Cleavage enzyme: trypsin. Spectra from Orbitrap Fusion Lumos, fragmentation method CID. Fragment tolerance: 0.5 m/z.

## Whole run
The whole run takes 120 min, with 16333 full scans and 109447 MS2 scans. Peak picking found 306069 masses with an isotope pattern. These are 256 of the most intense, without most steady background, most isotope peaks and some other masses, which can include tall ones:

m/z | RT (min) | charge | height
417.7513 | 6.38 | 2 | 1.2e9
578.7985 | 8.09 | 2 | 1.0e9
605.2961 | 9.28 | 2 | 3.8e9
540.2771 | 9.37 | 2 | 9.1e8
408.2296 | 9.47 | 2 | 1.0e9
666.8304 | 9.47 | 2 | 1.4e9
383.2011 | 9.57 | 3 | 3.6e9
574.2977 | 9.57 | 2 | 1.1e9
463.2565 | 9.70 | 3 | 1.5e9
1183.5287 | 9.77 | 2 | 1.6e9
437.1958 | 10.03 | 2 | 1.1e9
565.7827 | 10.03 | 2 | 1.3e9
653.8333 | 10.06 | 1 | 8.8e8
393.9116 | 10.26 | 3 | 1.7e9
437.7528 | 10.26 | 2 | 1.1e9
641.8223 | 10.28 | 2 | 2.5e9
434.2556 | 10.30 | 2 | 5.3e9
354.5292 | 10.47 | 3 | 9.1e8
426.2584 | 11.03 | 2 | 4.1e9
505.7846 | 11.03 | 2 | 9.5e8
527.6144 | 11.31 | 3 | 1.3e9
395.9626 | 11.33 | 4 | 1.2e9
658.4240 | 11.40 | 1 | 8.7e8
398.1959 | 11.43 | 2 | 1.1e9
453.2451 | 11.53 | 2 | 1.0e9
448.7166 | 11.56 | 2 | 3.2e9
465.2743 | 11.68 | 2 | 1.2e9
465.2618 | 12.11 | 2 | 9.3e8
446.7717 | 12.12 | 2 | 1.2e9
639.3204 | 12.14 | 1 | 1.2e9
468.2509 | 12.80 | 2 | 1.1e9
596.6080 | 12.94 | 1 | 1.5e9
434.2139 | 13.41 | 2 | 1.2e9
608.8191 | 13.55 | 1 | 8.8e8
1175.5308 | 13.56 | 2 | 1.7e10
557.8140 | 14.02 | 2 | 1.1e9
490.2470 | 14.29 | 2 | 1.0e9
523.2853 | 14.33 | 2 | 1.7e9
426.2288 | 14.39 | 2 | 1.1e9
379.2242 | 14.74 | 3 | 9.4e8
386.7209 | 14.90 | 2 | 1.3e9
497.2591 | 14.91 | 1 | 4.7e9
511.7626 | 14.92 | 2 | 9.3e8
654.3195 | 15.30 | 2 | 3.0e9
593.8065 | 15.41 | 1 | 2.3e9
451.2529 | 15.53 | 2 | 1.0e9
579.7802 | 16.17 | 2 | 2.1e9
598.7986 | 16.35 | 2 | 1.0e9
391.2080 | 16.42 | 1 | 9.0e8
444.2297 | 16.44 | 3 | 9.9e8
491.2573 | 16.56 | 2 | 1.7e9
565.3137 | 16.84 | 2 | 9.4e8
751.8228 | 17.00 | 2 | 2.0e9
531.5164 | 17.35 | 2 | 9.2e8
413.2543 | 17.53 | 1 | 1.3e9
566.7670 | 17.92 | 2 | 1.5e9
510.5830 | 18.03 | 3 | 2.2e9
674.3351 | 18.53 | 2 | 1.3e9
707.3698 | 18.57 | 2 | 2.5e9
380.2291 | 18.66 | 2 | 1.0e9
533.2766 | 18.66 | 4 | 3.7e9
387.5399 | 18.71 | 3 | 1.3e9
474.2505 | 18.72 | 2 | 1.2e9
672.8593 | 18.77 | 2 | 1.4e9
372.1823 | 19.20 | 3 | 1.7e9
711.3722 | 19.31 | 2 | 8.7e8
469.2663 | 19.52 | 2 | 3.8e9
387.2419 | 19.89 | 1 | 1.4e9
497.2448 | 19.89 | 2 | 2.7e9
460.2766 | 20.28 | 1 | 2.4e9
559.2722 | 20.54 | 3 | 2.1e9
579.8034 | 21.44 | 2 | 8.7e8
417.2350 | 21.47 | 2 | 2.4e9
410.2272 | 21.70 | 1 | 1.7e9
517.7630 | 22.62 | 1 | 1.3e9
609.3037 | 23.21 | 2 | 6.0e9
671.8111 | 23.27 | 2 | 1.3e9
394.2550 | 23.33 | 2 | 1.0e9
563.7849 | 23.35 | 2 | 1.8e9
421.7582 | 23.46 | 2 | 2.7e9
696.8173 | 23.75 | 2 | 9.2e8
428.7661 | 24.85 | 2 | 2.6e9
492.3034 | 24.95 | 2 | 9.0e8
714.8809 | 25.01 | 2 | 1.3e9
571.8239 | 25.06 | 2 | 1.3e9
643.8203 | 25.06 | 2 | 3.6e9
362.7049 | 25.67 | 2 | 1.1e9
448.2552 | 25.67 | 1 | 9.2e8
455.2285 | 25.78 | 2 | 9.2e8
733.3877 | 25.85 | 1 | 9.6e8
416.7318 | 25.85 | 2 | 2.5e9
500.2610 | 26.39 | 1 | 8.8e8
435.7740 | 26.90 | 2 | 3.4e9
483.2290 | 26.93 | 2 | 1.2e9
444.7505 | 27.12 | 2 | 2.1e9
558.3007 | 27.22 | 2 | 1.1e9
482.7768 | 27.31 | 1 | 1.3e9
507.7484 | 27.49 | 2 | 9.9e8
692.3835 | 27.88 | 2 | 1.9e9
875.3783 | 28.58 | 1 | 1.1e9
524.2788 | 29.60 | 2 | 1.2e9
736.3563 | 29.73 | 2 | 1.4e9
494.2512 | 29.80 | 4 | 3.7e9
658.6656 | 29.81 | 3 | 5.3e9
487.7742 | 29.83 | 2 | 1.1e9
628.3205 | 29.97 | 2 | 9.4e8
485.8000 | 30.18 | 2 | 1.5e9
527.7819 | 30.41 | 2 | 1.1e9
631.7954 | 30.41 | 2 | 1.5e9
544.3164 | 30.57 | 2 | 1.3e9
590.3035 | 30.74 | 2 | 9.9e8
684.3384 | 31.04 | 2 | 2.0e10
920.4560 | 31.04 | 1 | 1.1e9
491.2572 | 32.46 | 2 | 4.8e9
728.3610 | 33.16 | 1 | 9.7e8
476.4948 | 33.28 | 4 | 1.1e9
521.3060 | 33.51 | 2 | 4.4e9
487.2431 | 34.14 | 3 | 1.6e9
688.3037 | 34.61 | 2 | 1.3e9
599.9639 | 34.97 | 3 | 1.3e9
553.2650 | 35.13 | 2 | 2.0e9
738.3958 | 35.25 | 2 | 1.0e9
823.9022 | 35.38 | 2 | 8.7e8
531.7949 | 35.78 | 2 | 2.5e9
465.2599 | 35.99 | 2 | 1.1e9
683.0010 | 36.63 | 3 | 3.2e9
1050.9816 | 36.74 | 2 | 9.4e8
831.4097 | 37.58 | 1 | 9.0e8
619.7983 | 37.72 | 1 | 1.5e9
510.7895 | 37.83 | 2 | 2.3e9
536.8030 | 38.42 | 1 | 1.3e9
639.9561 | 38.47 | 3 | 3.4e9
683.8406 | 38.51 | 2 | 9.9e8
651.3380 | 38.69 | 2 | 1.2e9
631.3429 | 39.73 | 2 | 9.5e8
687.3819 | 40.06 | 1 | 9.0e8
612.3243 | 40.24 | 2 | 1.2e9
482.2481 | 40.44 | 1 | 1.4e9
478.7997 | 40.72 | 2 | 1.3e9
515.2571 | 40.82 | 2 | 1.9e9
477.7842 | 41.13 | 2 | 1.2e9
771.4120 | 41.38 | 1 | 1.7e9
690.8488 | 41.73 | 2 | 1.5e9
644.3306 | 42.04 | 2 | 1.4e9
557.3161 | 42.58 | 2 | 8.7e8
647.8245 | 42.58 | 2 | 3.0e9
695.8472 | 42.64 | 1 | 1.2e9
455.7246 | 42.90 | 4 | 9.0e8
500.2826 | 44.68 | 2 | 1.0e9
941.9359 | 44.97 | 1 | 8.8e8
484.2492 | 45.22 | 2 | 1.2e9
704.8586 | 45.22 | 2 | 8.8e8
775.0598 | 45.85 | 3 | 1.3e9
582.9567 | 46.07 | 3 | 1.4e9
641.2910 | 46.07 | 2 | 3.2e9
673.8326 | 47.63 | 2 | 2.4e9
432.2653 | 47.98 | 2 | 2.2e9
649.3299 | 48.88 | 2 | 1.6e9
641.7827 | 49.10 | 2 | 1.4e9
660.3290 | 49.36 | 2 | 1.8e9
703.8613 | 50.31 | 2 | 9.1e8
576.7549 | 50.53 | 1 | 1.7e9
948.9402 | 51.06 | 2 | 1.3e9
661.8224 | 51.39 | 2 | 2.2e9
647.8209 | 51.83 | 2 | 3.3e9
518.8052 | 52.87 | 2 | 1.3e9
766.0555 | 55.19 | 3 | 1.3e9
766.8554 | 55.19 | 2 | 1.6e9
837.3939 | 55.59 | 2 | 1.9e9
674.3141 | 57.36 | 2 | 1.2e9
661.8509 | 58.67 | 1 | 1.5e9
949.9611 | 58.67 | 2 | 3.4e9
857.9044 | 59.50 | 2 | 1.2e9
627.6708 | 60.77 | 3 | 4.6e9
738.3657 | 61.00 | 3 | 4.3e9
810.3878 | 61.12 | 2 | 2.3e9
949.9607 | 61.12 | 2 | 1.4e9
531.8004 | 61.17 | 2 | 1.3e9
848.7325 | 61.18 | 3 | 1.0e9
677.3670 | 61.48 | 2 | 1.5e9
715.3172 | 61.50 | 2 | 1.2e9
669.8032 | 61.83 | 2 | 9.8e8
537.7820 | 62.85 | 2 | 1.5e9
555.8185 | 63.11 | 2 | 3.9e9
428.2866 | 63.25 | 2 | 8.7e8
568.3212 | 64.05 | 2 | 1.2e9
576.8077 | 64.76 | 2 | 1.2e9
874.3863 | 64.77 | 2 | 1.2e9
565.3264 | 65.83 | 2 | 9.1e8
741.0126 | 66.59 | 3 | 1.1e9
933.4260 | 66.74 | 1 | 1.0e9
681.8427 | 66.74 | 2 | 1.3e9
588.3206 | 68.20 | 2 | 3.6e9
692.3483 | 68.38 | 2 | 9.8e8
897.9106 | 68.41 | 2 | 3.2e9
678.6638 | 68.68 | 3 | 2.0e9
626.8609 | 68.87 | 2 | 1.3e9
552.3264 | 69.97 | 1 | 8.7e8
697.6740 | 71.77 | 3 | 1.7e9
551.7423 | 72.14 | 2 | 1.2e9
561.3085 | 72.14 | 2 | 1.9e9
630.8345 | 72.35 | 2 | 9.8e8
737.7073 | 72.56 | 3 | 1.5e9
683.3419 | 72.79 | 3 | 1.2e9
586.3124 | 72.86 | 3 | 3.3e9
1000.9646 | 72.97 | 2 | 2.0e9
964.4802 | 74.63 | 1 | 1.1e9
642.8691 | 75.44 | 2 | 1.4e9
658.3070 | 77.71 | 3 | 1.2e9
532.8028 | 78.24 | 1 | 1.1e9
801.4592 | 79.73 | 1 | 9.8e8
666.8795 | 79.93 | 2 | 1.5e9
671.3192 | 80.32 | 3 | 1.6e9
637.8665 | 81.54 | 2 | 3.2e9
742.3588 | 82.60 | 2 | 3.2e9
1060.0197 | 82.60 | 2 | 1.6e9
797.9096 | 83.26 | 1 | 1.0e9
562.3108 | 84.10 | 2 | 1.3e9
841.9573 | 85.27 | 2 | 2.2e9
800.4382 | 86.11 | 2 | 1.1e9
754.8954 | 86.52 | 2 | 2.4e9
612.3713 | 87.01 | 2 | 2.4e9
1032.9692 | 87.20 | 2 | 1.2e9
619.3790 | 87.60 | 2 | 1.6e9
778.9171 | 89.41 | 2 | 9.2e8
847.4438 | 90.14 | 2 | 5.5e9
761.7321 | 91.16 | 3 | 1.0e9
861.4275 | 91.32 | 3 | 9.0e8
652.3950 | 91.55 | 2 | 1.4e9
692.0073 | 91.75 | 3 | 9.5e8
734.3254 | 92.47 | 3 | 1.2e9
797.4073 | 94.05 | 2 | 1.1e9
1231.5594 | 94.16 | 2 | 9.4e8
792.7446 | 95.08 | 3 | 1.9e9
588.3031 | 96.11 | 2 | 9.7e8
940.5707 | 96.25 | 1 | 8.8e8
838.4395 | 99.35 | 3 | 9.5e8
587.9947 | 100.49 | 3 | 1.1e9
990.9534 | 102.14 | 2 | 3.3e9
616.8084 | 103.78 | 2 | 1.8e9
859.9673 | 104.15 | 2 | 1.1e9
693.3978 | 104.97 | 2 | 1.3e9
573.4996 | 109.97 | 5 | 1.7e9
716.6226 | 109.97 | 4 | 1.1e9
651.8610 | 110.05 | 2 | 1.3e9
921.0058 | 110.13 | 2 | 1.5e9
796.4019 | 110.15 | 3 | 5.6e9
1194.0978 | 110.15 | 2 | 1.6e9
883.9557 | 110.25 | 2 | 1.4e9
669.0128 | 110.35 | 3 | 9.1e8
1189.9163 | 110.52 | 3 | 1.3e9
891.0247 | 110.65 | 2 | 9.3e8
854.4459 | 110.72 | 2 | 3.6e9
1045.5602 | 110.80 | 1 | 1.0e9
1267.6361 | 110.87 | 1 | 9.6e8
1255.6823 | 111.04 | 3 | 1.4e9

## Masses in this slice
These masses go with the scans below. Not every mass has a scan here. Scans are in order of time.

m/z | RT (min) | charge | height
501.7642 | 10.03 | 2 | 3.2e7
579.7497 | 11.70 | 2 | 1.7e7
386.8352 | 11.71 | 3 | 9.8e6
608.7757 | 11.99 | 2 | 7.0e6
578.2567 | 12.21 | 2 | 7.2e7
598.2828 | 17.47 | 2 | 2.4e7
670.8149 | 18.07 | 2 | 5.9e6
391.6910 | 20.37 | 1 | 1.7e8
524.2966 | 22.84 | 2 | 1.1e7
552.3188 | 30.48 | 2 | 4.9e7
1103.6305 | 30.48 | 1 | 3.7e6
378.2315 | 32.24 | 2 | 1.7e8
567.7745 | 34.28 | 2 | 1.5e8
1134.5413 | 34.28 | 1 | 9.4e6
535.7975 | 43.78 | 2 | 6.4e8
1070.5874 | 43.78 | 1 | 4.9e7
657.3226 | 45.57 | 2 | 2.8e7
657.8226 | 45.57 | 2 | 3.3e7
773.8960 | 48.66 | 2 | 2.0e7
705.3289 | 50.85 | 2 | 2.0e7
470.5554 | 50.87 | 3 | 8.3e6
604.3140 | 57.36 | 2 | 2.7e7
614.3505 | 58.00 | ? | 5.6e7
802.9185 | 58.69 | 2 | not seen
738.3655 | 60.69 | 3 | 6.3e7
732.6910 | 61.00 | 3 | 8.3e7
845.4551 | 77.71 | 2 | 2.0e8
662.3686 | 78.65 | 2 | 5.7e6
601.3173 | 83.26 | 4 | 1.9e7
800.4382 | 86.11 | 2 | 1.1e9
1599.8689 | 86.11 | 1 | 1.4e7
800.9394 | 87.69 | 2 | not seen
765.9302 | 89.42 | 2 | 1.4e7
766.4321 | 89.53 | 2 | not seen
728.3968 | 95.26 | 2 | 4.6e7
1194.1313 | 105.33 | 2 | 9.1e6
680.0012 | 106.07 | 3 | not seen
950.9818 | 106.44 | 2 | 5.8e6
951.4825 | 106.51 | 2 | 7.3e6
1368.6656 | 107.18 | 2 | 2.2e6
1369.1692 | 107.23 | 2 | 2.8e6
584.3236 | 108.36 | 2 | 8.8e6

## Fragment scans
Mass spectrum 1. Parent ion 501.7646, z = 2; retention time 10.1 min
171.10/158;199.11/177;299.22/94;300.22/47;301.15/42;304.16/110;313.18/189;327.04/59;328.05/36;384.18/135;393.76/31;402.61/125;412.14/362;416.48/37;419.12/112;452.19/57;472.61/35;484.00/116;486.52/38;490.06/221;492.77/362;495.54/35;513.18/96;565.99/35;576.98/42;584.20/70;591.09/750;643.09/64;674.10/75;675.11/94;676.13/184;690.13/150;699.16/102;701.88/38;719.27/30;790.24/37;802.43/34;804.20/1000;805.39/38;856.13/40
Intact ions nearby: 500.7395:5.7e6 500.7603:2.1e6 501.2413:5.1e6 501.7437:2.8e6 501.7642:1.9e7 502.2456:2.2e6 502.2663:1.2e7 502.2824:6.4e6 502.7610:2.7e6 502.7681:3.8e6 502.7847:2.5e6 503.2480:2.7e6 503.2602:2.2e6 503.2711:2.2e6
Shortlist:
1. VVNVTADER (almost certain, 99%)
Labelled peaks: 304.16 = y_2, 419.12 = y_3, 490.06 = y_4, 591.09 = y_5, 690.13 = y_6, 804.20 = y_7, 402.61 = y_7^2, 452.19 = y_8^2, 199.11 = b_2, 313.18 = b_3, 412.14 = b_4, 513.18 = b_5, 584.20 = b_6, 699.16 = b_7, 171.10 = a_2, 384.18 = a_4, 492.77 = precursor-H2O^2, 805.39 = y_7+i

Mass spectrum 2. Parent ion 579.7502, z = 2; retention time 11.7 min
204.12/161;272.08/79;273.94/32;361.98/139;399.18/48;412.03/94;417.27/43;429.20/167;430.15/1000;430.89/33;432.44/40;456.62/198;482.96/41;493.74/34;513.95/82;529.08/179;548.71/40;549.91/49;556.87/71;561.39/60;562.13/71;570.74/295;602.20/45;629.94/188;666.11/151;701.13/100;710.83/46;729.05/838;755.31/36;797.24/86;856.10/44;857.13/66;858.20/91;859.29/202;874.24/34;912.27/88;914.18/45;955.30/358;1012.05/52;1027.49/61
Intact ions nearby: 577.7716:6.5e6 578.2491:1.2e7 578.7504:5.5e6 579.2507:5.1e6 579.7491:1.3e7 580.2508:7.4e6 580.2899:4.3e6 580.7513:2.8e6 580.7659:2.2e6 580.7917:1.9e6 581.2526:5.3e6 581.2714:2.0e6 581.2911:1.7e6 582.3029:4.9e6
Shortlist:
1. MDDMHVPEGK (almost certain, 99%)
Labelled peaks: 204.12 = y_2, 430.15 = y_4, 529.08 = y_5, 666.11 = y_6, 797.24 = y_7, 399.18 = y_7^2, 912.27 = y_8, 456.62 = y_8^2, 1027.49 = y_9, 513.95 = y_9^2, 361.98 = b_3, 629.94 = b_5, 729.05 = b_6, 955.30 = b_8, 1012.05 = b_9, 412.03 = y_4-H2O, 701.13 = a_6, 570.74 = precursor-H2O^2

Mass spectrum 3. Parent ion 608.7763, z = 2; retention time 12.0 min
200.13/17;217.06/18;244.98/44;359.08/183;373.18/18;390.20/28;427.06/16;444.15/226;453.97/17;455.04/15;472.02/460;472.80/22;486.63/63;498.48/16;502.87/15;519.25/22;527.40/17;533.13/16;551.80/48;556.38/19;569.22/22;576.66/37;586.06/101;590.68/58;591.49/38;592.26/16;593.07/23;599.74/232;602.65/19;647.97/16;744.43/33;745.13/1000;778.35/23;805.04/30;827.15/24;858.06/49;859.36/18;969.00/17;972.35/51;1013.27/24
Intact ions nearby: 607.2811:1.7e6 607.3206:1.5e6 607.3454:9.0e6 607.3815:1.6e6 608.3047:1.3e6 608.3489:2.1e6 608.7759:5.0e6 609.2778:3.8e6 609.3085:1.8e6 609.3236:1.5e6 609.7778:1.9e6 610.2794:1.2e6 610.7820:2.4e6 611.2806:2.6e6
Shortlist:
1. DENLPEETNR (almost certain, 99%)
Labelled peaks: 390.20 = y_3, 519.25 = y_4, 745.13 = y_6, 972.35 = y_8, 486.63 = y_8^2, 244.98 = b_2, 359.08 = b_3, 472.02 = b_4, 569.22 = b_5, 827.15 = b_7, 444.15 = a_4, 599.74 = precursor-H2O^2

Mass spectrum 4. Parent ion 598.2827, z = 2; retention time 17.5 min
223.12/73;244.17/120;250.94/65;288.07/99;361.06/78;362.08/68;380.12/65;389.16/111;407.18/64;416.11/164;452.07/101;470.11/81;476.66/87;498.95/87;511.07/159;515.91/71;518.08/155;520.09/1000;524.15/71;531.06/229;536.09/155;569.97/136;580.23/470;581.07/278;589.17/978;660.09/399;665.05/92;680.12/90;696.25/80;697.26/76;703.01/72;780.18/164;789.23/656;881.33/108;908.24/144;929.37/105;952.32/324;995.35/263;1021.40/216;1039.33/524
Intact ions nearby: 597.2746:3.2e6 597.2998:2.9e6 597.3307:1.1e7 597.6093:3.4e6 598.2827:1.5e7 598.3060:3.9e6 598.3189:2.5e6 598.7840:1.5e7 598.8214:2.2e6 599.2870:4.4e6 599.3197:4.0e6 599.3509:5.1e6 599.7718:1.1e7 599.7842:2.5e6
Shortlist:
1. GVSYEEDGAIR (almost certain, 99%)
Labelled peaks: 288.07 = y_2, 416.11 = y_4, 531.06 = y_5, 660.09 = y_6, 789.23 = y_7, 952.32 = y_8, 476.66 = y_8^2, 1039.33 = y_9, 520.09 = y_9^2, 569.97 = y_10^2, 244.17 = b_3, 407.18 = b_4, 536.09 = b_5, 665.05 = b_6, 780.18 = b_7, 908.24 = b_9, 1021.40 = b_10, 389.16 = b_4-H2O, 518.08 = b_5-H2O, 589.17 = precursor-H2O^2

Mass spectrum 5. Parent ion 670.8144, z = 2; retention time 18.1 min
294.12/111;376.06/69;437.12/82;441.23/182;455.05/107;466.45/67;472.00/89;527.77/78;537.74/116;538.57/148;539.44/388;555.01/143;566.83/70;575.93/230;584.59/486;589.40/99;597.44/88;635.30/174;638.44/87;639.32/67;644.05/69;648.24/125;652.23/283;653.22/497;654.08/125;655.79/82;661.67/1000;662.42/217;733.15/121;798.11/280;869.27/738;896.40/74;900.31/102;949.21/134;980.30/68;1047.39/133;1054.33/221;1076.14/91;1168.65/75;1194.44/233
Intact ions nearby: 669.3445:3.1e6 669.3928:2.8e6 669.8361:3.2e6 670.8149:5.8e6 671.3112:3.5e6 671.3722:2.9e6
Shortlist:
1. ATNGQAENNFFK (almost certain, 99%)
Labelled peaks: 294.12 = y_2, 441.23 = y_3, 555.01 = y_4, 798.11 = y_6, 869.27 = y_7, 1054.33 = y_9, 527.77 = y_9^2, 1168.65 = y_10, 584.59 = y_10^2, 635.30 = y_11^2, 472.00 = b_5, 900.31 = b_9, 1047.39 = b_10, 1194.44 = b_11, 652.23 = y_5-NH3, 980.30 = y_8-NH3, 575.93 = y_10-H2O^2, 455.05 = b_5-NH3, 661.67 = precursor-H2O^2

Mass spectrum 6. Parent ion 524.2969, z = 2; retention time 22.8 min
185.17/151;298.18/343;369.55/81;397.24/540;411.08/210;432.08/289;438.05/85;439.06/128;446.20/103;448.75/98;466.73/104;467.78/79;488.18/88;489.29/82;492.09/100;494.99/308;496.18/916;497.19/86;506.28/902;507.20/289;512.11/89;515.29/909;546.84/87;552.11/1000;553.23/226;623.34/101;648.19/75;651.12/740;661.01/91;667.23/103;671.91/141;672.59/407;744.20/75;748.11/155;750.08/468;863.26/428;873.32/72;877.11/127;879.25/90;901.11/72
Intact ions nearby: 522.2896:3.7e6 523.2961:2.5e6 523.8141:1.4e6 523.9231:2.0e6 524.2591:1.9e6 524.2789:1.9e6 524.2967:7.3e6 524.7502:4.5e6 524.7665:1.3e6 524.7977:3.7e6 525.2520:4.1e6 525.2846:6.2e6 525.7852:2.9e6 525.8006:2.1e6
Shortlist:
1. AIIVVGGGSM[Oxidation]K (about even, 50%)
2. AILVVGGGSM[Oxidation]K (about even, 50%)
Mass alone cannot separate the I and L versions.
Labelled peaks, taking the likeliest candidate: 438.05 = y_4, 494.99 = y_5, 552.11 = y_6, 651.12 = y_7, 750.08 = y_8, 863.26 = y_9, 432.08 = y_9^2, 298.18 = b_3, 397.24 = b_4, 496.18 = b_5, 553.23 = b_6, 667.23 = b_8, 873.32 = a_10, 515.29 = precursor-H2O^2, 497.19 = b_5+i

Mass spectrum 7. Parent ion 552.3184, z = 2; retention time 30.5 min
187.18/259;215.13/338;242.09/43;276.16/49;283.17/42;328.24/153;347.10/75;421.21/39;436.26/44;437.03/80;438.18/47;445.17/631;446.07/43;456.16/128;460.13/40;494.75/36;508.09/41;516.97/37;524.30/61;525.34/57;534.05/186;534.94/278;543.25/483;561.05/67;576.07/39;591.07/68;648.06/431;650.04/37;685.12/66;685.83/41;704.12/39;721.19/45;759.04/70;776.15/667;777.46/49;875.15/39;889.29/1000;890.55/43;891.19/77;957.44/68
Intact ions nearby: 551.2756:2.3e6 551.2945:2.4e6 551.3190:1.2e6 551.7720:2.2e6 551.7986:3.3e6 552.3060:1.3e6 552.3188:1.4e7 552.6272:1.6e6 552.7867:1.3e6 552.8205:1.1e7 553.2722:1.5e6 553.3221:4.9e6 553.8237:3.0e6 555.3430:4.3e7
Shortlist:
1. TLIQSTLAEK (almost certain, 99%)
Labelled peaks: 276.16 = y_2, 347.10 = y_3, 460.13 = y_4, 648.06 = y_6, 776.15 = y_7, 889.29 = y_8, 445.17 = y_8^2, 215.13 = b_2, 328.24 = b_3, 456.16 = b_4, 957.44 = b_9, 187.18 = a_2

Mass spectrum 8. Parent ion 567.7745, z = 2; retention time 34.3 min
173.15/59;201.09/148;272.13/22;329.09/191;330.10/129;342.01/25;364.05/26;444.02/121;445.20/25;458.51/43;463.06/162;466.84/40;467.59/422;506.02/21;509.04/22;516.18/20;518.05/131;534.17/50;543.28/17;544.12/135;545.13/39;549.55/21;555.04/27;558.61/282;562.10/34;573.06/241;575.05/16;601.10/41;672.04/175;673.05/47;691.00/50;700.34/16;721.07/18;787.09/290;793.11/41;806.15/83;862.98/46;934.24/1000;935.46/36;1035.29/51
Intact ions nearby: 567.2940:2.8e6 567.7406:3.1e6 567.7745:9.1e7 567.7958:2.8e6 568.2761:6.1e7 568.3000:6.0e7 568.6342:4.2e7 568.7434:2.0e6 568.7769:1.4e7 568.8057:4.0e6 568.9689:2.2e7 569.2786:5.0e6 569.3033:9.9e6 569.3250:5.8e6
Shortlist:
1. VTFDVEDGPR (almost certain, 99%)
Labelled peaks: 272.13 = y_2, 329.09 = y_3, 444.02 = y_4, 573.06 = y_5, 672.04 = y_6, 787.09 = y_7, 934.24 = y_8, 467.59 = y_8^2, 1035.29 = y_9, 518.05 = y_9^2, 201.09 = b_2, 463.06 = b_4, 562.10 = b_5, 691.00 = b_6, 806.15 = b_7, 555.04 = y_5-H2O, 544.12 = b_5-H2O, 534.17 = a_5, 558.61 = precursor-H2O^2, 545.13 = b_5-H2O+i

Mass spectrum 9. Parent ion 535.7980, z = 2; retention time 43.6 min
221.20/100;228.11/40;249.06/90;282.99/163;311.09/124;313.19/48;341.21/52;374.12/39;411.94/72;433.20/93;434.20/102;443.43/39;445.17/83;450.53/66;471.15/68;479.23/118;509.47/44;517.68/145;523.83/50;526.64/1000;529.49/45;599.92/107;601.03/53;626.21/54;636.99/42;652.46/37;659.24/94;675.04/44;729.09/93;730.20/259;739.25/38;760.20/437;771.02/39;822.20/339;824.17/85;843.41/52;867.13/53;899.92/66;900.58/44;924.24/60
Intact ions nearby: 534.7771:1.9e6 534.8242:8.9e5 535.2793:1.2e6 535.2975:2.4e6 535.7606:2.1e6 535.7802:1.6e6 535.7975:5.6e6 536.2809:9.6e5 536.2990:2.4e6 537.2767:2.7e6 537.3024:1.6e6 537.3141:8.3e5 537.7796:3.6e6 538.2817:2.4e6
Shortlist:
1. FYTTLAAVGK (almost certain, 99%)
Labelled peaks: 374.12 = y_4, 445.17 = y_5, 659.24 = y_7, 760.20 = y_8, 311.09 = b_2, 411.94 = b_3, 626.21 = b_5, 867.13 = b_8, 924.24 = b_9, 282.99 = a_2, 526.64 = precursor-H2O^2

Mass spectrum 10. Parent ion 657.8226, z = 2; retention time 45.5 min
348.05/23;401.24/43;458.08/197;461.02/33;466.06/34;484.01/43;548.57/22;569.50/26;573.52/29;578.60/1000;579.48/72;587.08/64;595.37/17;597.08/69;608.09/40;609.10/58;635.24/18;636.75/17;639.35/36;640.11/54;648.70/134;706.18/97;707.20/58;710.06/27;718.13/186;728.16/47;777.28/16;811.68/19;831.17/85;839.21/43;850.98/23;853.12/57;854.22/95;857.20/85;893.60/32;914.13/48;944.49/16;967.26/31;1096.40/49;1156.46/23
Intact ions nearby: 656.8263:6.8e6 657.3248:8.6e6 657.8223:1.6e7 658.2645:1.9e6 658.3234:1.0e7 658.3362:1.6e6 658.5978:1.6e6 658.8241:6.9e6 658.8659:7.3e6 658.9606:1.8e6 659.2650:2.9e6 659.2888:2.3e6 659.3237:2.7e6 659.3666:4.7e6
Shortlist:
1. FAELFGNTEGTK at M+1 (about even, 45%)
Labelled peaks: 706.18 = y_7, 853.12 = y_8, 348.05 = b_3, 461.02 = b_4, 608.09 = b_5, 707.20 = y_7+i

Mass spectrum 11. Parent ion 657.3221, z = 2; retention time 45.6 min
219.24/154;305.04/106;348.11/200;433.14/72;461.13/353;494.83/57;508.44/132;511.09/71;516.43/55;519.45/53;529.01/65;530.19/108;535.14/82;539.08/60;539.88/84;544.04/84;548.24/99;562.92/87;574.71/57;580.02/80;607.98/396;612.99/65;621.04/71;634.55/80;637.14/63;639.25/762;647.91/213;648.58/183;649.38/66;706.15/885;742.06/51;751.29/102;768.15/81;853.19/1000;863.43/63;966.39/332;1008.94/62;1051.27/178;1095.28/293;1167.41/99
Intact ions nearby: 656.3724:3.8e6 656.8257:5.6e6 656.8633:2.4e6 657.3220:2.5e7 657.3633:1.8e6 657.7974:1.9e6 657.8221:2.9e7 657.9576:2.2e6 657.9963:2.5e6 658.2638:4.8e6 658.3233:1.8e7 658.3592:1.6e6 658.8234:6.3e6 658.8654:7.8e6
Shortlist:
1. FAELFGNTEGTK (almost certain, 99%)
Labelled peaks: 305.04 = y_3, 535.14 = y_5, 706.15 = y_7, 853.19 = y_8, 966.39 = y_9, 1095.28 = y_10, 548.24 = y_10^2, 219.24 = b_2, 348.11 = b_3, 461.13 = b_4, 607.98 = b_5, 1167.41 = b_11, 539.08 = y_10-H2O^2, 574.71 = y_11-H2O^2, 863.43 = b_8-NH3, 433.14 = a_4, 580.02 = a_5, 637.14 = a_6, 751.29 = a_7

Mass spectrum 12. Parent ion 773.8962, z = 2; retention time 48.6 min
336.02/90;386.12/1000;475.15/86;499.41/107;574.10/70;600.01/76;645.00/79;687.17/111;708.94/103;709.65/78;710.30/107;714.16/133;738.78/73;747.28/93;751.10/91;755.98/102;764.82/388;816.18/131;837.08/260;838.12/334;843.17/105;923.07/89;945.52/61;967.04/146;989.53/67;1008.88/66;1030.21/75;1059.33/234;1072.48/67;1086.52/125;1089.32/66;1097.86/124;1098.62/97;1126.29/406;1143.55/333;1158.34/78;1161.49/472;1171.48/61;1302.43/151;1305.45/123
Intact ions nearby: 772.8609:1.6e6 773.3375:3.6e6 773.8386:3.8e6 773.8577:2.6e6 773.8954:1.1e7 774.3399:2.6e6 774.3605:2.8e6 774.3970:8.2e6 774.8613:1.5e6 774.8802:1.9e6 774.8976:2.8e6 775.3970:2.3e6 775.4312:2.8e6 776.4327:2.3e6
Shortlist:
1. QLFVNEESTIPNR (almost certain, 99%)
Labelled peaks: 386.12 = y_3, 499.41 = y_4, 600.01 = y_5, 687.17 = y_6, 816.18 = y_7, 945.52 = y_8, 1059.33 = y_9, 1158.34 = y_10, 1305.45 = y_11, 709.65 = y_12^2, 1161.49 = b_10, 714.16 = b_6-NH3, 843.17 = b_7-NH3, 1030.21 = b_9-H2O, 1143.55 = b_10-H2O, 574.10 = a_5, 764.82 = precursor-H2O^2

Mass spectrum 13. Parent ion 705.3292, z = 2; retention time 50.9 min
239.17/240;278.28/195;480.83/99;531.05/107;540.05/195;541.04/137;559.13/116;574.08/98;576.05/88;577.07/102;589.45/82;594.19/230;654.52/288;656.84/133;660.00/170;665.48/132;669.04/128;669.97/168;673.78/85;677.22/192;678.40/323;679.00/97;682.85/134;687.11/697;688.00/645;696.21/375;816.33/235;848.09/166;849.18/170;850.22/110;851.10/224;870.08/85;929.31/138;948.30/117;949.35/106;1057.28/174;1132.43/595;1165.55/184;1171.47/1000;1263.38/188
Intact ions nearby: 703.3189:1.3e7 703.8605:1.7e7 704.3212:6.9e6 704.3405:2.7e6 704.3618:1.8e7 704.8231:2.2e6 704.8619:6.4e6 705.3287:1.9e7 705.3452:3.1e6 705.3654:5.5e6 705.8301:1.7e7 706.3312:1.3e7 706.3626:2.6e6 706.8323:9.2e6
Shortlist:
1. THNQLFEFDMK (almost certain, 99%)
Labelled peaks: 278.28 = y_2, 540.05 = y_4, 669.04 = y_5, 816.33 = y_6, 929.31 = y_7, 1057.28 = y_8, 1171.47 = y_9, 239.17 = b_2, 594.19 = b_5, 870.08 = b_7, 1132.43 = b_9, 1263.38 = b_10, 577.07 = b_5-NH3 or y_9-H2O^2, 696.21 = precursor-H2O^2

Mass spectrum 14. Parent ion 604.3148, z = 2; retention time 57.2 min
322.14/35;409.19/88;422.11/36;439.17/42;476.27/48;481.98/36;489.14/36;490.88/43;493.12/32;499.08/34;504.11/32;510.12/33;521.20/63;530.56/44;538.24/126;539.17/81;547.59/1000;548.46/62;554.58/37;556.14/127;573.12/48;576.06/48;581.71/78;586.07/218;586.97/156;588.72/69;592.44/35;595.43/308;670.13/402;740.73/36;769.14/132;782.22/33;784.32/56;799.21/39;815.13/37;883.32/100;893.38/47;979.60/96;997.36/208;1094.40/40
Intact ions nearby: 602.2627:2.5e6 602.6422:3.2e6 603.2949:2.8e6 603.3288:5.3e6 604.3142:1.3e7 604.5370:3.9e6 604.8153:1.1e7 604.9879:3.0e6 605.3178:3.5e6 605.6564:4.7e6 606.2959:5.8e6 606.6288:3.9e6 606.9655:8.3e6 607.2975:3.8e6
Shortlist:
1. LPNNVNFSFR (almost certain, 99%)
Labelled peaks: 322.14 = y_2, 409.19 = y_3, 556.14 = y_4, 670.13 = y_5, 769.14 = y_6, 883.32 = y_7, 997.36 = y_8, 499.08 = y_8^2, 1094.40 = y_9, 547.59 = y_9^2, 439.17 = b_4, 538.24 = b_5, 799.21 = b_7, 422.11 = b_4-NH3, 521.20 = b_5-NH3, 782.22 = b_7-NH3, 595.43 = precursor-H2O^2

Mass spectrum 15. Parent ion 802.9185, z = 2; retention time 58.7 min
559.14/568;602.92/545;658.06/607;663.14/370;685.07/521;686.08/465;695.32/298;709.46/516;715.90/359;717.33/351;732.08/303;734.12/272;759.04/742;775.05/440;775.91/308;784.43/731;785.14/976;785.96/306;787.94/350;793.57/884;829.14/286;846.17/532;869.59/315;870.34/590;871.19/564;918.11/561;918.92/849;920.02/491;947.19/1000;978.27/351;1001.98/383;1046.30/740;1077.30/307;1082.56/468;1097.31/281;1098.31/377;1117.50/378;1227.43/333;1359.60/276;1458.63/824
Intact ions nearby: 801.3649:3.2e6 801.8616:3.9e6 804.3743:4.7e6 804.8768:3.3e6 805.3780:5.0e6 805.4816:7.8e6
Shortlist:
1. GAFVLAVTNEGNGEVK (almost certain, 99%)
Labelled peaks: 602.92 = y_6, 732.08 = y_7, 846.17 = y_8, 947.19 = y_9, 1046.30 = y_10, 1117.50 = y_11, 559.14 = b_6, 658.06 = b_7, 759.04 = b_8, 1359.60 = b_14, 1458.63 = b_15, 829.14 = y_8-NH3, 793.57 = precursor-H2O^2

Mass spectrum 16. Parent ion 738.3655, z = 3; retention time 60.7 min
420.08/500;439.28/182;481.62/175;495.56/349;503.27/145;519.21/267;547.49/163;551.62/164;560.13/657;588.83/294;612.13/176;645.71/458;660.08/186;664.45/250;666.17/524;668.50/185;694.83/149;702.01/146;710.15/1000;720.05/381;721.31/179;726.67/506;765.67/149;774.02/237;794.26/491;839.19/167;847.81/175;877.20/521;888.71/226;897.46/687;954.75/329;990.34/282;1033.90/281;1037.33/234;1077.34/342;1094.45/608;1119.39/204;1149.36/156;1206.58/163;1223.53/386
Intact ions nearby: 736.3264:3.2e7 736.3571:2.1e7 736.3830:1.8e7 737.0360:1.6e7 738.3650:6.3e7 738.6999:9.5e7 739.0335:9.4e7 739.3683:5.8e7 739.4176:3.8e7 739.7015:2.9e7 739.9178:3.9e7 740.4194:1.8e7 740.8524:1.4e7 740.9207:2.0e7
Shortlist:
1. LGEHNINVLEGNEQFVDSAK (almost certain, 99%)
Labelled peaks: 420.08 = y_4, 519.21 = y_5, 666.17 = y_6, 794.26 = y_7, 1037.33 = y_9, 1094.45 = y_10, 547.49 = y_10^2, 1223.53 = y_11, 612.13 = y_11^2, 668.50 = y_12^2, 664.45 = b_6, 877.20 = b_8, 439.28 = b_8^2, 990.34 = b_9, 495.56 = b_9^2, 1119.39 = b_10, 560.13 = b_10^2, 588.83 = b_11^2, 645.71 = b_12^2, 710.15 = b_13^2, 847.81 = b_15^2, 897.46 = b_16^2, 954.75 = b_17^2, 1033.90 = b_19^2

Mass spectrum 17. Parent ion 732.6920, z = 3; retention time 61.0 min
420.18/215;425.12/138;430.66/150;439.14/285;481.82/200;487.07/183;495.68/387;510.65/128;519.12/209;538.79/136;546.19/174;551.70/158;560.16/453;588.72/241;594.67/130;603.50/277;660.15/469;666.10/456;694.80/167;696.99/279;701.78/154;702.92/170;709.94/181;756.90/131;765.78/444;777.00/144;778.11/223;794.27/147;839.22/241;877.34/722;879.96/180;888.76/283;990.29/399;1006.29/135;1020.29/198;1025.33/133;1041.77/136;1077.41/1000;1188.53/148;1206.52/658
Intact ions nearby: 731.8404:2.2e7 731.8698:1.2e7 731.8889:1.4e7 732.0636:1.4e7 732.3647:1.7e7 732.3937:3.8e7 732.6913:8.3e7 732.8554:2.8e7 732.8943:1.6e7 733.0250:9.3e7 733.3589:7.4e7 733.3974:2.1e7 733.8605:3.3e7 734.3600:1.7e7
Compared with scan 16, the neutral mass is about 17.02 Da lighter. Recurring here: scan 16's b_8^2, b_9^2, b_10^2, b_11^2, y_4, y_5, y_6 and y_7. Shifted by that mass, divided by the ion's charge: that scan's b_13^2 to 701.78, b_15^2 to 839.22, b_16^2 to 888.76, b_19^2 to 1025.33, y_9 to 1020.29.
Shortlist:
1. LGEHNINVLEGN[Ammonia-loss]EQFVDSAK (more likely than not, 70%)
Labelled peaks: 420.18 = y_4, 519.12 = y_5, 666.10 = y_6, 794.27 = y_7, 1020.29 = y_9, 510.65 = y_9^2, 1077.41 = y_10, 1206.52 = y_11, 603.50 = y_11^2, 660.15 = y_12^2, 709.94 = y_13^2, 1041.77 = y_19^2, 778.11 = b_7, 877.34 = b_8, 439.14 = b_8^2, 495.68 = b_9^2, 560.16 = b_10^2, 588.72 = b_11^2, 701.78 = b_13^2, 765.78 = b_14^2, 839.22 = b_15^2, 888.76 = b_16^2, 1025.33 = b_19^2, 756.90 = b_14-H2O^2, 990.29 = b_9 or b_18^2

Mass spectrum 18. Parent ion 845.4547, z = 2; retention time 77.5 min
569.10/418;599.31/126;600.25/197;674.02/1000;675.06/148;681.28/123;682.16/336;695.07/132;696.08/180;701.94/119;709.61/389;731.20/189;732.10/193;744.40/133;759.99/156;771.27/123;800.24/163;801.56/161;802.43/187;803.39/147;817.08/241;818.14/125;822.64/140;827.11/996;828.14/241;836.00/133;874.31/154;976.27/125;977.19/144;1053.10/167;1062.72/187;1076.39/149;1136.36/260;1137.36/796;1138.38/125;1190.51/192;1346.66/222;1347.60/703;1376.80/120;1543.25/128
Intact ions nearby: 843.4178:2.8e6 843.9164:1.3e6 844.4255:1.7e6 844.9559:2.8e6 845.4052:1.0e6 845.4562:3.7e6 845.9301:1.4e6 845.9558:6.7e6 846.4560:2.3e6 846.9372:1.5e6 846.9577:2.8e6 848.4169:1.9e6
Shortlist: not identified

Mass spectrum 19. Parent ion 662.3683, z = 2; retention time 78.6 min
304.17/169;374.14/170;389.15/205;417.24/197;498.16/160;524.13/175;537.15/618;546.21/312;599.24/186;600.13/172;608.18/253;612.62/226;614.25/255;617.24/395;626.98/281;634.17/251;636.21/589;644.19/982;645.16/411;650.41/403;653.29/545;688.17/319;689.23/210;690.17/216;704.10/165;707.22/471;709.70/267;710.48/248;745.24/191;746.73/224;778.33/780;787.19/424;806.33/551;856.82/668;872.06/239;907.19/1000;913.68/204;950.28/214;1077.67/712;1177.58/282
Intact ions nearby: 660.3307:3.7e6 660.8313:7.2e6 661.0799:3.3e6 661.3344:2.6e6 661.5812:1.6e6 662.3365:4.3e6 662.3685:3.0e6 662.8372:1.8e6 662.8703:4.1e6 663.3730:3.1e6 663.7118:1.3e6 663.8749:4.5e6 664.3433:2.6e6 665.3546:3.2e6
Shortlist:
1. VFGLEAAVYQVK (almost certain, 99%)
Labelled peaks: 374.14 = y_3, 537.15 = y_4, 636.21 = y_5, 707.22 = y_6, 778.33 = y_7, 907.19 = y_8, 1077.67 = y_10, 612.62 = y_11^2, 304.17 = b_3, 417.24 = b_4, 546.21 = b_5, 617.24 = b_6, 688.17 = b_7, 787.19 = b_8, 950.28 = b_9, 1177.58 = b_11, 690.17 = y_6-NH3, 599.24 = b_6-H2O, 389.15 = a_4, 653.29 = precursor-H2O^2

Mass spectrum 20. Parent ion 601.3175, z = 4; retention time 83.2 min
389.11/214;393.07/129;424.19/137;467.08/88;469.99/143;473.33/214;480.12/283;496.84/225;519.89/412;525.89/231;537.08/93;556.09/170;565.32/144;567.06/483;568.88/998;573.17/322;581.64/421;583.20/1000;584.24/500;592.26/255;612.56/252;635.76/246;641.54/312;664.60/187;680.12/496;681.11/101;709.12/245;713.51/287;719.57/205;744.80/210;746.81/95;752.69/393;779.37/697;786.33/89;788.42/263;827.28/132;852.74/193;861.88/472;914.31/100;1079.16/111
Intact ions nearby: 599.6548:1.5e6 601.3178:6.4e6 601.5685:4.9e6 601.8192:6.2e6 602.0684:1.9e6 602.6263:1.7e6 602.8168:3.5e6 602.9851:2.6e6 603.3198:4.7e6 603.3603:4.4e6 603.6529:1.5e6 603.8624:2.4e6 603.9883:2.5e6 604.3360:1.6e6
Shortlist:
1. RPGGHLVSVLNSAEASFLSSM[Oxidation]VK (highly likely, 90%)
Labelled peaks: 393.07 = y_3, 480.12 = y_4, 567.06 = y_5, 680.12 = y_6, 827.28 = y_7, 914.31 = y_8, 709.12 = b_14^2, 473.33 = b_14^3, 744.80 = b_15^2, 788.42 = b_16^2, 525.89 = b_16^3, 861.88 = b_17^2, 641.54 = b_19^3, 1079.16 = b_21^2, 752.69 = b_22^3, 786.33 = b_8-H2O, 779.37 = b_16-H2O^2, 852.74 = b_17-H2O^2, 635.76 = b_13-H2O^2 or b_19-H2O^3, 681.11 = y_6+i

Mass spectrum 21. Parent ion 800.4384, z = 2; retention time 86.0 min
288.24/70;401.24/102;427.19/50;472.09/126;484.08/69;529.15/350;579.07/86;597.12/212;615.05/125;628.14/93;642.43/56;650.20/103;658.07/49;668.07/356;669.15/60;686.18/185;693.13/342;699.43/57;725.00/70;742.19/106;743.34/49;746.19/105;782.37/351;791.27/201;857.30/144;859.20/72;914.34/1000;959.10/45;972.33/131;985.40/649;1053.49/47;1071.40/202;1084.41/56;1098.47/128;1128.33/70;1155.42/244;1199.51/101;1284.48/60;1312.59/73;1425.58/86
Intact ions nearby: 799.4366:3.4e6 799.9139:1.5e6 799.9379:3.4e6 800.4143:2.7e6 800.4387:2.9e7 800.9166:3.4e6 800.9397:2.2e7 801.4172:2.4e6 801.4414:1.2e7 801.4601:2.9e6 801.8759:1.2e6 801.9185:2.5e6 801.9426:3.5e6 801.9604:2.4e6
Shortlist:
1. TLTEGLAGDNVGALLR (almost certain, 99%)
Labelled peaks: 401.24 = y_3, 472.09 = y_4, 529.15 = y_5, 628.14 = y_6, 742.19 = y_7, 857.30 = y_8, 914.34 = y_9, 985.40 = y_10, 1098.47 = y_11, 1155.42 = y_12, 693.13 = y_14^2, 615.05 = b_6, 686.18 = b_7, 972.33 = b_10, 1071.40 = b_11, 1128.33 = b_12, 1199.51 = b_13, 1312.59 = b_14, 1425.58 = b_15, 427.19 = b_4-H2O, 484.08 = b_5-H2O, 597.12 = b_6-H2O, 668.07 = b_7-H2O, 1053.49 = b_11-H2O, 658.07 = a_7, 791.27 = precursor-H2O^2

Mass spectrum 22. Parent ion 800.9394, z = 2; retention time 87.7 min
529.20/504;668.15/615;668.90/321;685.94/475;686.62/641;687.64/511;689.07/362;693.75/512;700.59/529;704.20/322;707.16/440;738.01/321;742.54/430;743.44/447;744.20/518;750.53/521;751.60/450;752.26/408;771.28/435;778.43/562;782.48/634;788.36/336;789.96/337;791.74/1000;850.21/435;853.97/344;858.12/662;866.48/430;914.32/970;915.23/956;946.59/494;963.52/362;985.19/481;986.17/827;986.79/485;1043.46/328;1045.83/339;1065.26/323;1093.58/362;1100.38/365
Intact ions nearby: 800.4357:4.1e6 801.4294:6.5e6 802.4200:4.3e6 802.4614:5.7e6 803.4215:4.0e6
Shortlist:
1. TLTEGLAGDNVGALLR at M+1 (about even, 60%)
Labelled peaks: 529.20 = y_5, 914.32 = y_9, 985.19 = y_10, 858.12 = b_9, 668.15 = b_7-H2O

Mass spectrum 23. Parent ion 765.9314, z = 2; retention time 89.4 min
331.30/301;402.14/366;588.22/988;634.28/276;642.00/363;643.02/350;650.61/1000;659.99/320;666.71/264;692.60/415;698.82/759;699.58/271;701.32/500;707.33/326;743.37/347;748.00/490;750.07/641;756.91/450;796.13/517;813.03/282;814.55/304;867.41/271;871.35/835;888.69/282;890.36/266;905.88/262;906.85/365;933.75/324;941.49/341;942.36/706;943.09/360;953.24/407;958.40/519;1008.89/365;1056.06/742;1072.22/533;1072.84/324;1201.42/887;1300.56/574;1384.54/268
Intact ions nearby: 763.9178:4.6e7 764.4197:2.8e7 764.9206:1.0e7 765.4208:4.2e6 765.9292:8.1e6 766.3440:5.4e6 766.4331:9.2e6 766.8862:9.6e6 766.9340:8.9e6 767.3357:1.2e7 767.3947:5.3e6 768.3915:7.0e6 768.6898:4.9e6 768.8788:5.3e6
Shortlist:
1. MVVENSGLLSVAALK (almost certain, 99%)
Labelled peaks: 402.14 = y_4, 588.22 = y_6, 701.32 = y_7, 814.55 = y_8, 871.35 = y_9, 958.40 = y_10, 1201.42 = y_12, 1300.56 = y_13, 650.61 = y_13^2, 659.99 = b_6, 1384.54 = b_14, 756.91 = precursor-H2O^2

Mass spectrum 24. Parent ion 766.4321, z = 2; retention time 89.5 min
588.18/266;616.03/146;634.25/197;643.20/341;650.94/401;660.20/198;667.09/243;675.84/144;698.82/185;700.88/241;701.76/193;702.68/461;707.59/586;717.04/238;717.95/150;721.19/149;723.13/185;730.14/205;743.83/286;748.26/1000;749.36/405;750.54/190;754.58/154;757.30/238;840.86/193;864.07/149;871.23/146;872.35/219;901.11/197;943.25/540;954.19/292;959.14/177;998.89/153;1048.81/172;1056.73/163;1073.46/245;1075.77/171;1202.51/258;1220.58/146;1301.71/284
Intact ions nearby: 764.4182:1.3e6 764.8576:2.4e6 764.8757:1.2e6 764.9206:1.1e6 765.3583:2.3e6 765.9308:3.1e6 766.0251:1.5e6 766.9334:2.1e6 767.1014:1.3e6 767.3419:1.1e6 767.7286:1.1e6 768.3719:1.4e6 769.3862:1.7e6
Shortlist:
1. MVVENSGLLSVAALK at M+1 (less likely, 35%)
Labelled peaks: 588.18 = y_6, 871.23 = y_9, 650.94 = y_13^2, 660.20 = b_6, 717.04 = b_7, 943.25 = b_9, 643.20 = b_6-NH3

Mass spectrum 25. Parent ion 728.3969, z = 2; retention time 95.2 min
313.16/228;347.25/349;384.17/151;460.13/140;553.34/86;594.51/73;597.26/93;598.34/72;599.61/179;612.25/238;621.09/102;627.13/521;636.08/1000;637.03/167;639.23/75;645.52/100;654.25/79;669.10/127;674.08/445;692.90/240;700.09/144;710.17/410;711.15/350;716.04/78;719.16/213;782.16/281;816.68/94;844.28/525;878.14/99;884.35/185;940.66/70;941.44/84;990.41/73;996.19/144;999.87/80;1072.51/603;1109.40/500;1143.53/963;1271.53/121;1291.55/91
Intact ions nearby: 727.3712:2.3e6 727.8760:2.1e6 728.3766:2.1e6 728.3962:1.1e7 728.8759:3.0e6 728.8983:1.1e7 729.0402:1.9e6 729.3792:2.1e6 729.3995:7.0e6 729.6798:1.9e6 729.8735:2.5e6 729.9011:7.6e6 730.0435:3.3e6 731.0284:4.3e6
Shortlist:
1. ALQAC[Nethylmaleimide]GIDVISIK (almost certain, 99%)
Labelled peaks: 347.25 = y_3, 460.13 = y_4, 674.08 = y_6, 844.28 = y_8, 1072.51 = y_9, 1143.53 = y_10, 1271.53 = y_11, 636.08 = y_11^2, 692.90 = y_12^2, 313.16 = b_3, 384.17 = b_4, 612.25 = b_5, 669.10 = b_6, 782.16 = b_7, 996.19 = b_9, 1109.40 = b_10, 1291.55 = b_12-H2O, 719.16 = precursor-H2O^2

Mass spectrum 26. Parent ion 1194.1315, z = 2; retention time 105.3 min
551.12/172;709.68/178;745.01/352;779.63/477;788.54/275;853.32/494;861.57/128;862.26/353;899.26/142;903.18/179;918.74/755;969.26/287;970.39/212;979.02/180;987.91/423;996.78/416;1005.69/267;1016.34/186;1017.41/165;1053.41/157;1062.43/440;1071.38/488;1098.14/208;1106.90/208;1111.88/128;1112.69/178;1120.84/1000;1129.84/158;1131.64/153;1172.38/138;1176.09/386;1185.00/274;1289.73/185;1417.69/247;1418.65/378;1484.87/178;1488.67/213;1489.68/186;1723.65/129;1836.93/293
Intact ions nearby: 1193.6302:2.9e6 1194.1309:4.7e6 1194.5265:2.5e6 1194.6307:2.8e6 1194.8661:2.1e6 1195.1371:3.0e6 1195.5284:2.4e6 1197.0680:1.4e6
Shortlist:
1. RPGGHLVSVLN[Deamidated]SAEASFLSSMVK (about even, 60%)
2. RPGGHLVSVLNSAEASFLSSMVK at M+1 (less likely, 30%)
Either deamidation, or the instrument picked a heavier isotope.
Labelled peaks, taking the likeliest candidate: 551.12 = y_5, 969.26 = y_9, 1484.87 = y_14, 903.18 = b_9, 1016.34 = b_10, 1131.64 = b_11, 1289.73 = b_13, 1418.65 = b_14, 1723.65 = b_17, 862.26 = b_17^2, 1836.93 = b_18, 1071.38 = b_21^2, 1120.84 = b_22^2, 1185.00 = precursor-H2O^2, 970.39 = y_9+i

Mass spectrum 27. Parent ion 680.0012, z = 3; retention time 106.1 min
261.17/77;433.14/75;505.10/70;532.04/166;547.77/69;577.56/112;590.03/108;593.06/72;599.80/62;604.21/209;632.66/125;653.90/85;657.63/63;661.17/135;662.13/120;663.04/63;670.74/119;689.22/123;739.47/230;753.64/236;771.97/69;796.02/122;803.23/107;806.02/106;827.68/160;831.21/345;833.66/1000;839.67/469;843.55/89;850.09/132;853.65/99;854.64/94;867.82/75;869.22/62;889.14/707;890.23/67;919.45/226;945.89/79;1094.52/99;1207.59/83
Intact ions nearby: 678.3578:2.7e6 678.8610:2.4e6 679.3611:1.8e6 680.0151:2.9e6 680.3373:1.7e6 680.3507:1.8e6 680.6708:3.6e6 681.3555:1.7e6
Shortlist:
1. SLMYVAEHYLGLEVEER (almost certain, 99%)
Labelled peaks: 433.14 = y_3, 532.04 = y_4, 661.17 = y_5, 831.21 = y_7, 853.65 = y_14^2, 919.45 = y_15^2, 1094.52 = b_9, 547.77 = b_9^2, 1207.59 = b_10, 604.21 = b_10^2, 632.66 = b_11^2, 689.22 = b_12^2, 753.64 = b_13^2, 803.23 = b_14^2, 867.82 = b_15^2

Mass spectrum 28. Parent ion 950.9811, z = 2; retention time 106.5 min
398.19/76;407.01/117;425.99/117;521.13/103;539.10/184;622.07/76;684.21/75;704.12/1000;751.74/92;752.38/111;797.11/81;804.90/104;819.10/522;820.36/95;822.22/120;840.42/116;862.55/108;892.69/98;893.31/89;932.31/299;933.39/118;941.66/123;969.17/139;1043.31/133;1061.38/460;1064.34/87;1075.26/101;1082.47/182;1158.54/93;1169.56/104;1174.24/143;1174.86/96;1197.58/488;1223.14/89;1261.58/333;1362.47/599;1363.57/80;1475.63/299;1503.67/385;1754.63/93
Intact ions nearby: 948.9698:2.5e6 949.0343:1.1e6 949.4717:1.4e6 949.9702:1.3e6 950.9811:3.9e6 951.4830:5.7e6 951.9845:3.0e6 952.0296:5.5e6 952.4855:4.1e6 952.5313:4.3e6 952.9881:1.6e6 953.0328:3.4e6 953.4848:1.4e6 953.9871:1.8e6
Shortlist:
1. TPNIITSLELDPAEMEK (almost certain, 99%)
Labelled peaks: 407.01 = y_3, 704.12 = y_6, 819.10 = y_7, 932.31 = y_8, 1061.38 = y_9, 1174.24 = y_10, 1261.58 = y_11, 1362.47 = y_12, 1475.63 = y_13, 425.99 = b_4, 539.10 = b_5, 840.42 = b_8, 969.17 = b_9, 1082.47 = b_10, 1197.58 = b_11, 1754.63 = b_16, 1043.31 = y_9-H2O, 521.13 = b_5-H2O, 822.22 = b_8-H2O, 1064.34 = b_10-H2O, 398.19 = a_4, 1169.56 = a_11, 941.66 = precursor-H2O^2, 933.39 = y_8+i, 1363.57 = y_12+i

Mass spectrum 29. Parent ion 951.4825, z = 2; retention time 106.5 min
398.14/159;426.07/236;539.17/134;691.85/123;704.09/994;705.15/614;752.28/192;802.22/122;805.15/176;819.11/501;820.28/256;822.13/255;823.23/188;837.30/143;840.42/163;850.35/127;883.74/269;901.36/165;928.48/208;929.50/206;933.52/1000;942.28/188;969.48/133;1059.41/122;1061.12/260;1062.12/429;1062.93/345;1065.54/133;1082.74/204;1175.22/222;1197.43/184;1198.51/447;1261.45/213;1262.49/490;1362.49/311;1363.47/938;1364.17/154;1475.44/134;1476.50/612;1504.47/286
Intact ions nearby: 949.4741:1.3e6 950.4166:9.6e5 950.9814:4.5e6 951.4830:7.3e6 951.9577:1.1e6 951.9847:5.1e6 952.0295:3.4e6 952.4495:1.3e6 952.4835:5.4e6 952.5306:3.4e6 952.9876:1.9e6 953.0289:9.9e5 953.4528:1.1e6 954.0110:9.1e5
Shortlist:
1. TPNIITSLELDPAEMEK at M+1 (highly likely, 90%)
Labelled peaks: 704.09 = y_6, 819.11 = y_7, 1061.12 = y_9, 1261.45 = y_11, 1362.49 = y_12, 1475.44 = y_13, 426.07 = b_4, 539.17 = b_5, 840.42 = b_8, 969.48 = b_9, 1197.43 = b_11, 802.22 = y_7-NH3, 1065.54 = b_10-NH3, 1476.50 = b_14-H2O, 398.14 = a_4, 820.28 = y_7+i

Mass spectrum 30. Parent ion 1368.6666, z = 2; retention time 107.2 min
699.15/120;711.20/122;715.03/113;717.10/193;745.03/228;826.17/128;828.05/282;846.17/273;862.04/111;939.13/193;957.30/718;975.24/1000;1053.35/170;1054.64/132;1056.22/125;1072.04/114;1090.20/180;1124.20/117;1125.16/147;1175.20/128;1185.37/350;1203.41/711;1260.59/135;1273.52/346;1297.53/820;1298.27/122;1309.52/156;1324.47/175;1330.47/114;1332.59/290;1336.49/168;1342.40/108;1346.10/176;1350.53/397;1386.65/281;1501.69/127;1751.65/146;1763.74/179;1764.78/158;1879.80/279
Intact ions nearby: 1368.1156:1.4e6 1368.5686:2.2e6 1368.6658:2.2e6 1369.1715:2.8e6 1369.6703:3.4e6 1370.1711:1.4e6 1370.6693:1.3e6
Shortlist:
1. SQWIIGGDGASYDIGYGGLDHVIASGK (highly likely, 90%)
Labelled peaks: 711.20 = y_7, 1053.35 = y_11, 1273.52 = y_13, 1386.65 = y_14, 1501.69 = y_15, 1751.65 = y_17, 1879.80 = y_19, 1350.53 = b_13, 957.30 = a_10

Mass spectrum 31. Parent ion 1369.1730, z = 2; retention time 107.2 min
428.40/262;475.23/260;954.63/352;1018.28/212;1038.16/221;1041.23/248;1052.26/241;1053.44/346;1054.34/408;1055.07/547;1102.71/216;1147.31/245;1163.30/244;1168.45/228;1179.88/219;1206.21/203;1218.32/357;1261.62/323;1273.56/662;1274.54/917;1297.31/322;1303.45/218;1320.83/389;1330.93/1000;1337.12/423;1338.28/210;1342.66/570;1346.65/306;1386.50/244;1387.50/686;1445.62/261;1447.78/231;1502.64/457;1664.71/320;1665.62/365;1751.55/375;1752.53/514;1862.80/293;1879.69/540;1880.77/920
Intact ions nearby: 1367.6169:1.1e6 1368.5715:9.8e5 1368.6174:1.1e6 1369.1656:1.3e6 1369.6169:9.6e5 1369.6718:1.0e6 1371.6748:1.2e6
Shortlist:
1. SQWIIGGDGASYDIGYGGLDHVIASGK at M+1 (highly likely, 90%)
Labelled peaks: 475.23 = y_5, 1053.44 = y_11, 1273.56 = y_13, 1386.50 = y_14, 1664.71 = y_16, 1751.55 = y_17, 1879.69 = y_19, 1055.07 = y_22^2, 1168.45 = y_24^2, 1261.62 = y_25^2, 1862.80 = y_19-NH3, 1102.71 = y_23-H2O^2, 1054.34 = b_11-H2O, 1445.62 = b_14-H2O, 1502.64 = b_15-H2O, 1665.62 = b_16-H2O

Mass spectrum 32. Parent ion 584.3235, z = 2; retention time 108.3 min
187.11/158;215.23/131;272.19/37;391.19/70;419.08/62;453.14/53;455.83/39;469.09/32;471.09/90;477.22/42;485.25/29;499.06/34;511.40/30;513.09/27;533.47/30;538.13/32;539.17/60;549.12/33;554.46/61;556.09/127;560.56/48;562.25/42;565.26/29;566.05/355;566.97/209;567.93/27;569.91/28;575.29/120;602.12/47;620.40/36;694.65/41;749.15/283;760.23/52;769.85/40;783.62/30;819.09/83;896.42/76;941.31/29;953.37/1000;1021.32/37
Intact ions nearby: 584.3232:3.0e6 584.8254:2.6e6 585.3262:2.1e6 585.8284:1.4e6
Shortlist:
1. TLGFFDNLLK (almost certain, 99%)
Labelled peaks: 602.12 = y_5, 749.15 = y_6, 896.42 = y_7, 953.37 = y_8, 477.22 = y_8^2, 215.23 = b_2, 272.19 = b_3, 419.08 = b_4, 566.05 = b_5, 1021.32 = b_9, 469.09 = y_4-H2O, 187.11 = a_2, 391.19 = a_4, 538.13 = a_5, 575.29 = precursor-H2O^2

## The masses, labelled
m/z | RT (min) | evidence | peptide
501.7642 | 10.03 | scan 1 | VVNVTADER
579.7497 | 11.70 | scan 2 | MDDMHVPEGK
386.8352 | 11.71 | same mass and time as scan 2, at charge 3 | MDDMHVPEGK
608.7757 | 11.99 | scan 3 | DENLPEETNR
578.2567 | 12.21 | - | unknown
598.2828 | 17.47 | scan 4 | GVSYEEDGAIR
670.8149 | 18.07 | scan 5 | ATNGQAENNFFK
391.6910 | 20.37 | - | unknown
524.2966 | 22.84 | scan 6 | AIIVVGGGSM[Oxidation]K (I or L uncertain)
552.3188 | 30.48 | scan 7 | TLIQSTLAEK
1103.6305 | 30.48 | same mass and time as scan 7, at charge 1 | TLIQSTLAEK
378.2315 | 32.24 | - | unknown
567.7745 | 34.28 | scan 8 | VTFDVEDGPR
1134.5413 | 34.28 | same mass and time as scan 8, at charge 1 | VTFDVEDGPR
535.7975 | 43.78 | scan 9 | FYTTLAAVGK
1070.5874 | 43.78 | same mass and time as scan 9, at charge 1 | FYTTLAAVGK
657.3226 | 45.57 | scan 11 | FAELFGNTEGTK
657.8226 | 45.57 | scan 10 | FAELFGNTEGTK at M+1 (only a guess)
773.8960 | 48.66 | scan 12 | QLFVNEESTIPNR
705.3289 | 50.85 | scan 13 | THNQLFEFDMK
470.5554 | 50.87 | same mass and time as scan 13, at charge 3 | THNQLFEFDMK
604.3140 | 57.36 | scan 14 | LPNNVNFSFR
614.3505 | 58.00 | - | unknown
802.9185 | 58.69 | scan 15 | GAFVLAVTNEGNGEVK
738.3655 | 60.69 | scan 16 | LGEHNINVLEGNEQFVDSAK
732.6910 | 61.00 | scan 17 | LGEHNINVLEGN[Ammonia-loss]EQFVDSAK (uncertain)
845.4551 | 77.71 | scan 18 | unknown
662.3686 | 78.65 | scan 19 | VFGLEAAVYQVK
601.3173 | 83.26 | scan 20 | RPGGHLVSVLNSAEASFLSSM[Oxidation]VK
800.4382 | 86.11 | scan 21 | TLTEGLAGDNVGALLR
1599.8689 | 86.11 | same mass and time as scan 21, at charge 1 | TLTEGLAGDNVGALLR
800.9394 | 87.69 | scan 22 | TLTEGLAGDNVGALLR at M+1 (uncertain)
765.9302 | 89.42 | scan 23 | MVVENSGLLSVAALK
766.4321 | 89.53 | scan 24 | MVVENSGLLSVAALK at M+1 (only a guess)
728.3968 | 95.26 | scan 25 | ALQAC[Nethylmaleimide]GIDVISIK
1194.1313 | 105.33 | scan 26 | RPGGHLVSVLN[Deamidated]SAEASFLSSMVK (uncertain)
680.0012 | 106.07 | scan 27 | SLMYVAEHYLGLEVEER
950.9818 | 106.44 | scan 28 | TPNIITSLELDPAEMEK
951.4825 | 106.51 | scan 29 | TPNIITSLELDPAEMEK at M+1
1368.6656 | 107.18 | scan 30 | SQWIIGGDGASYDIGYGGLDHVIASGK
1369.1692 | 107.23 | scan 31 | SQWIIGGDGASYDIGYGGLDHVIASGK at M+1
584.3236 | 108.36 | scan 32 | TLGFFDNLLK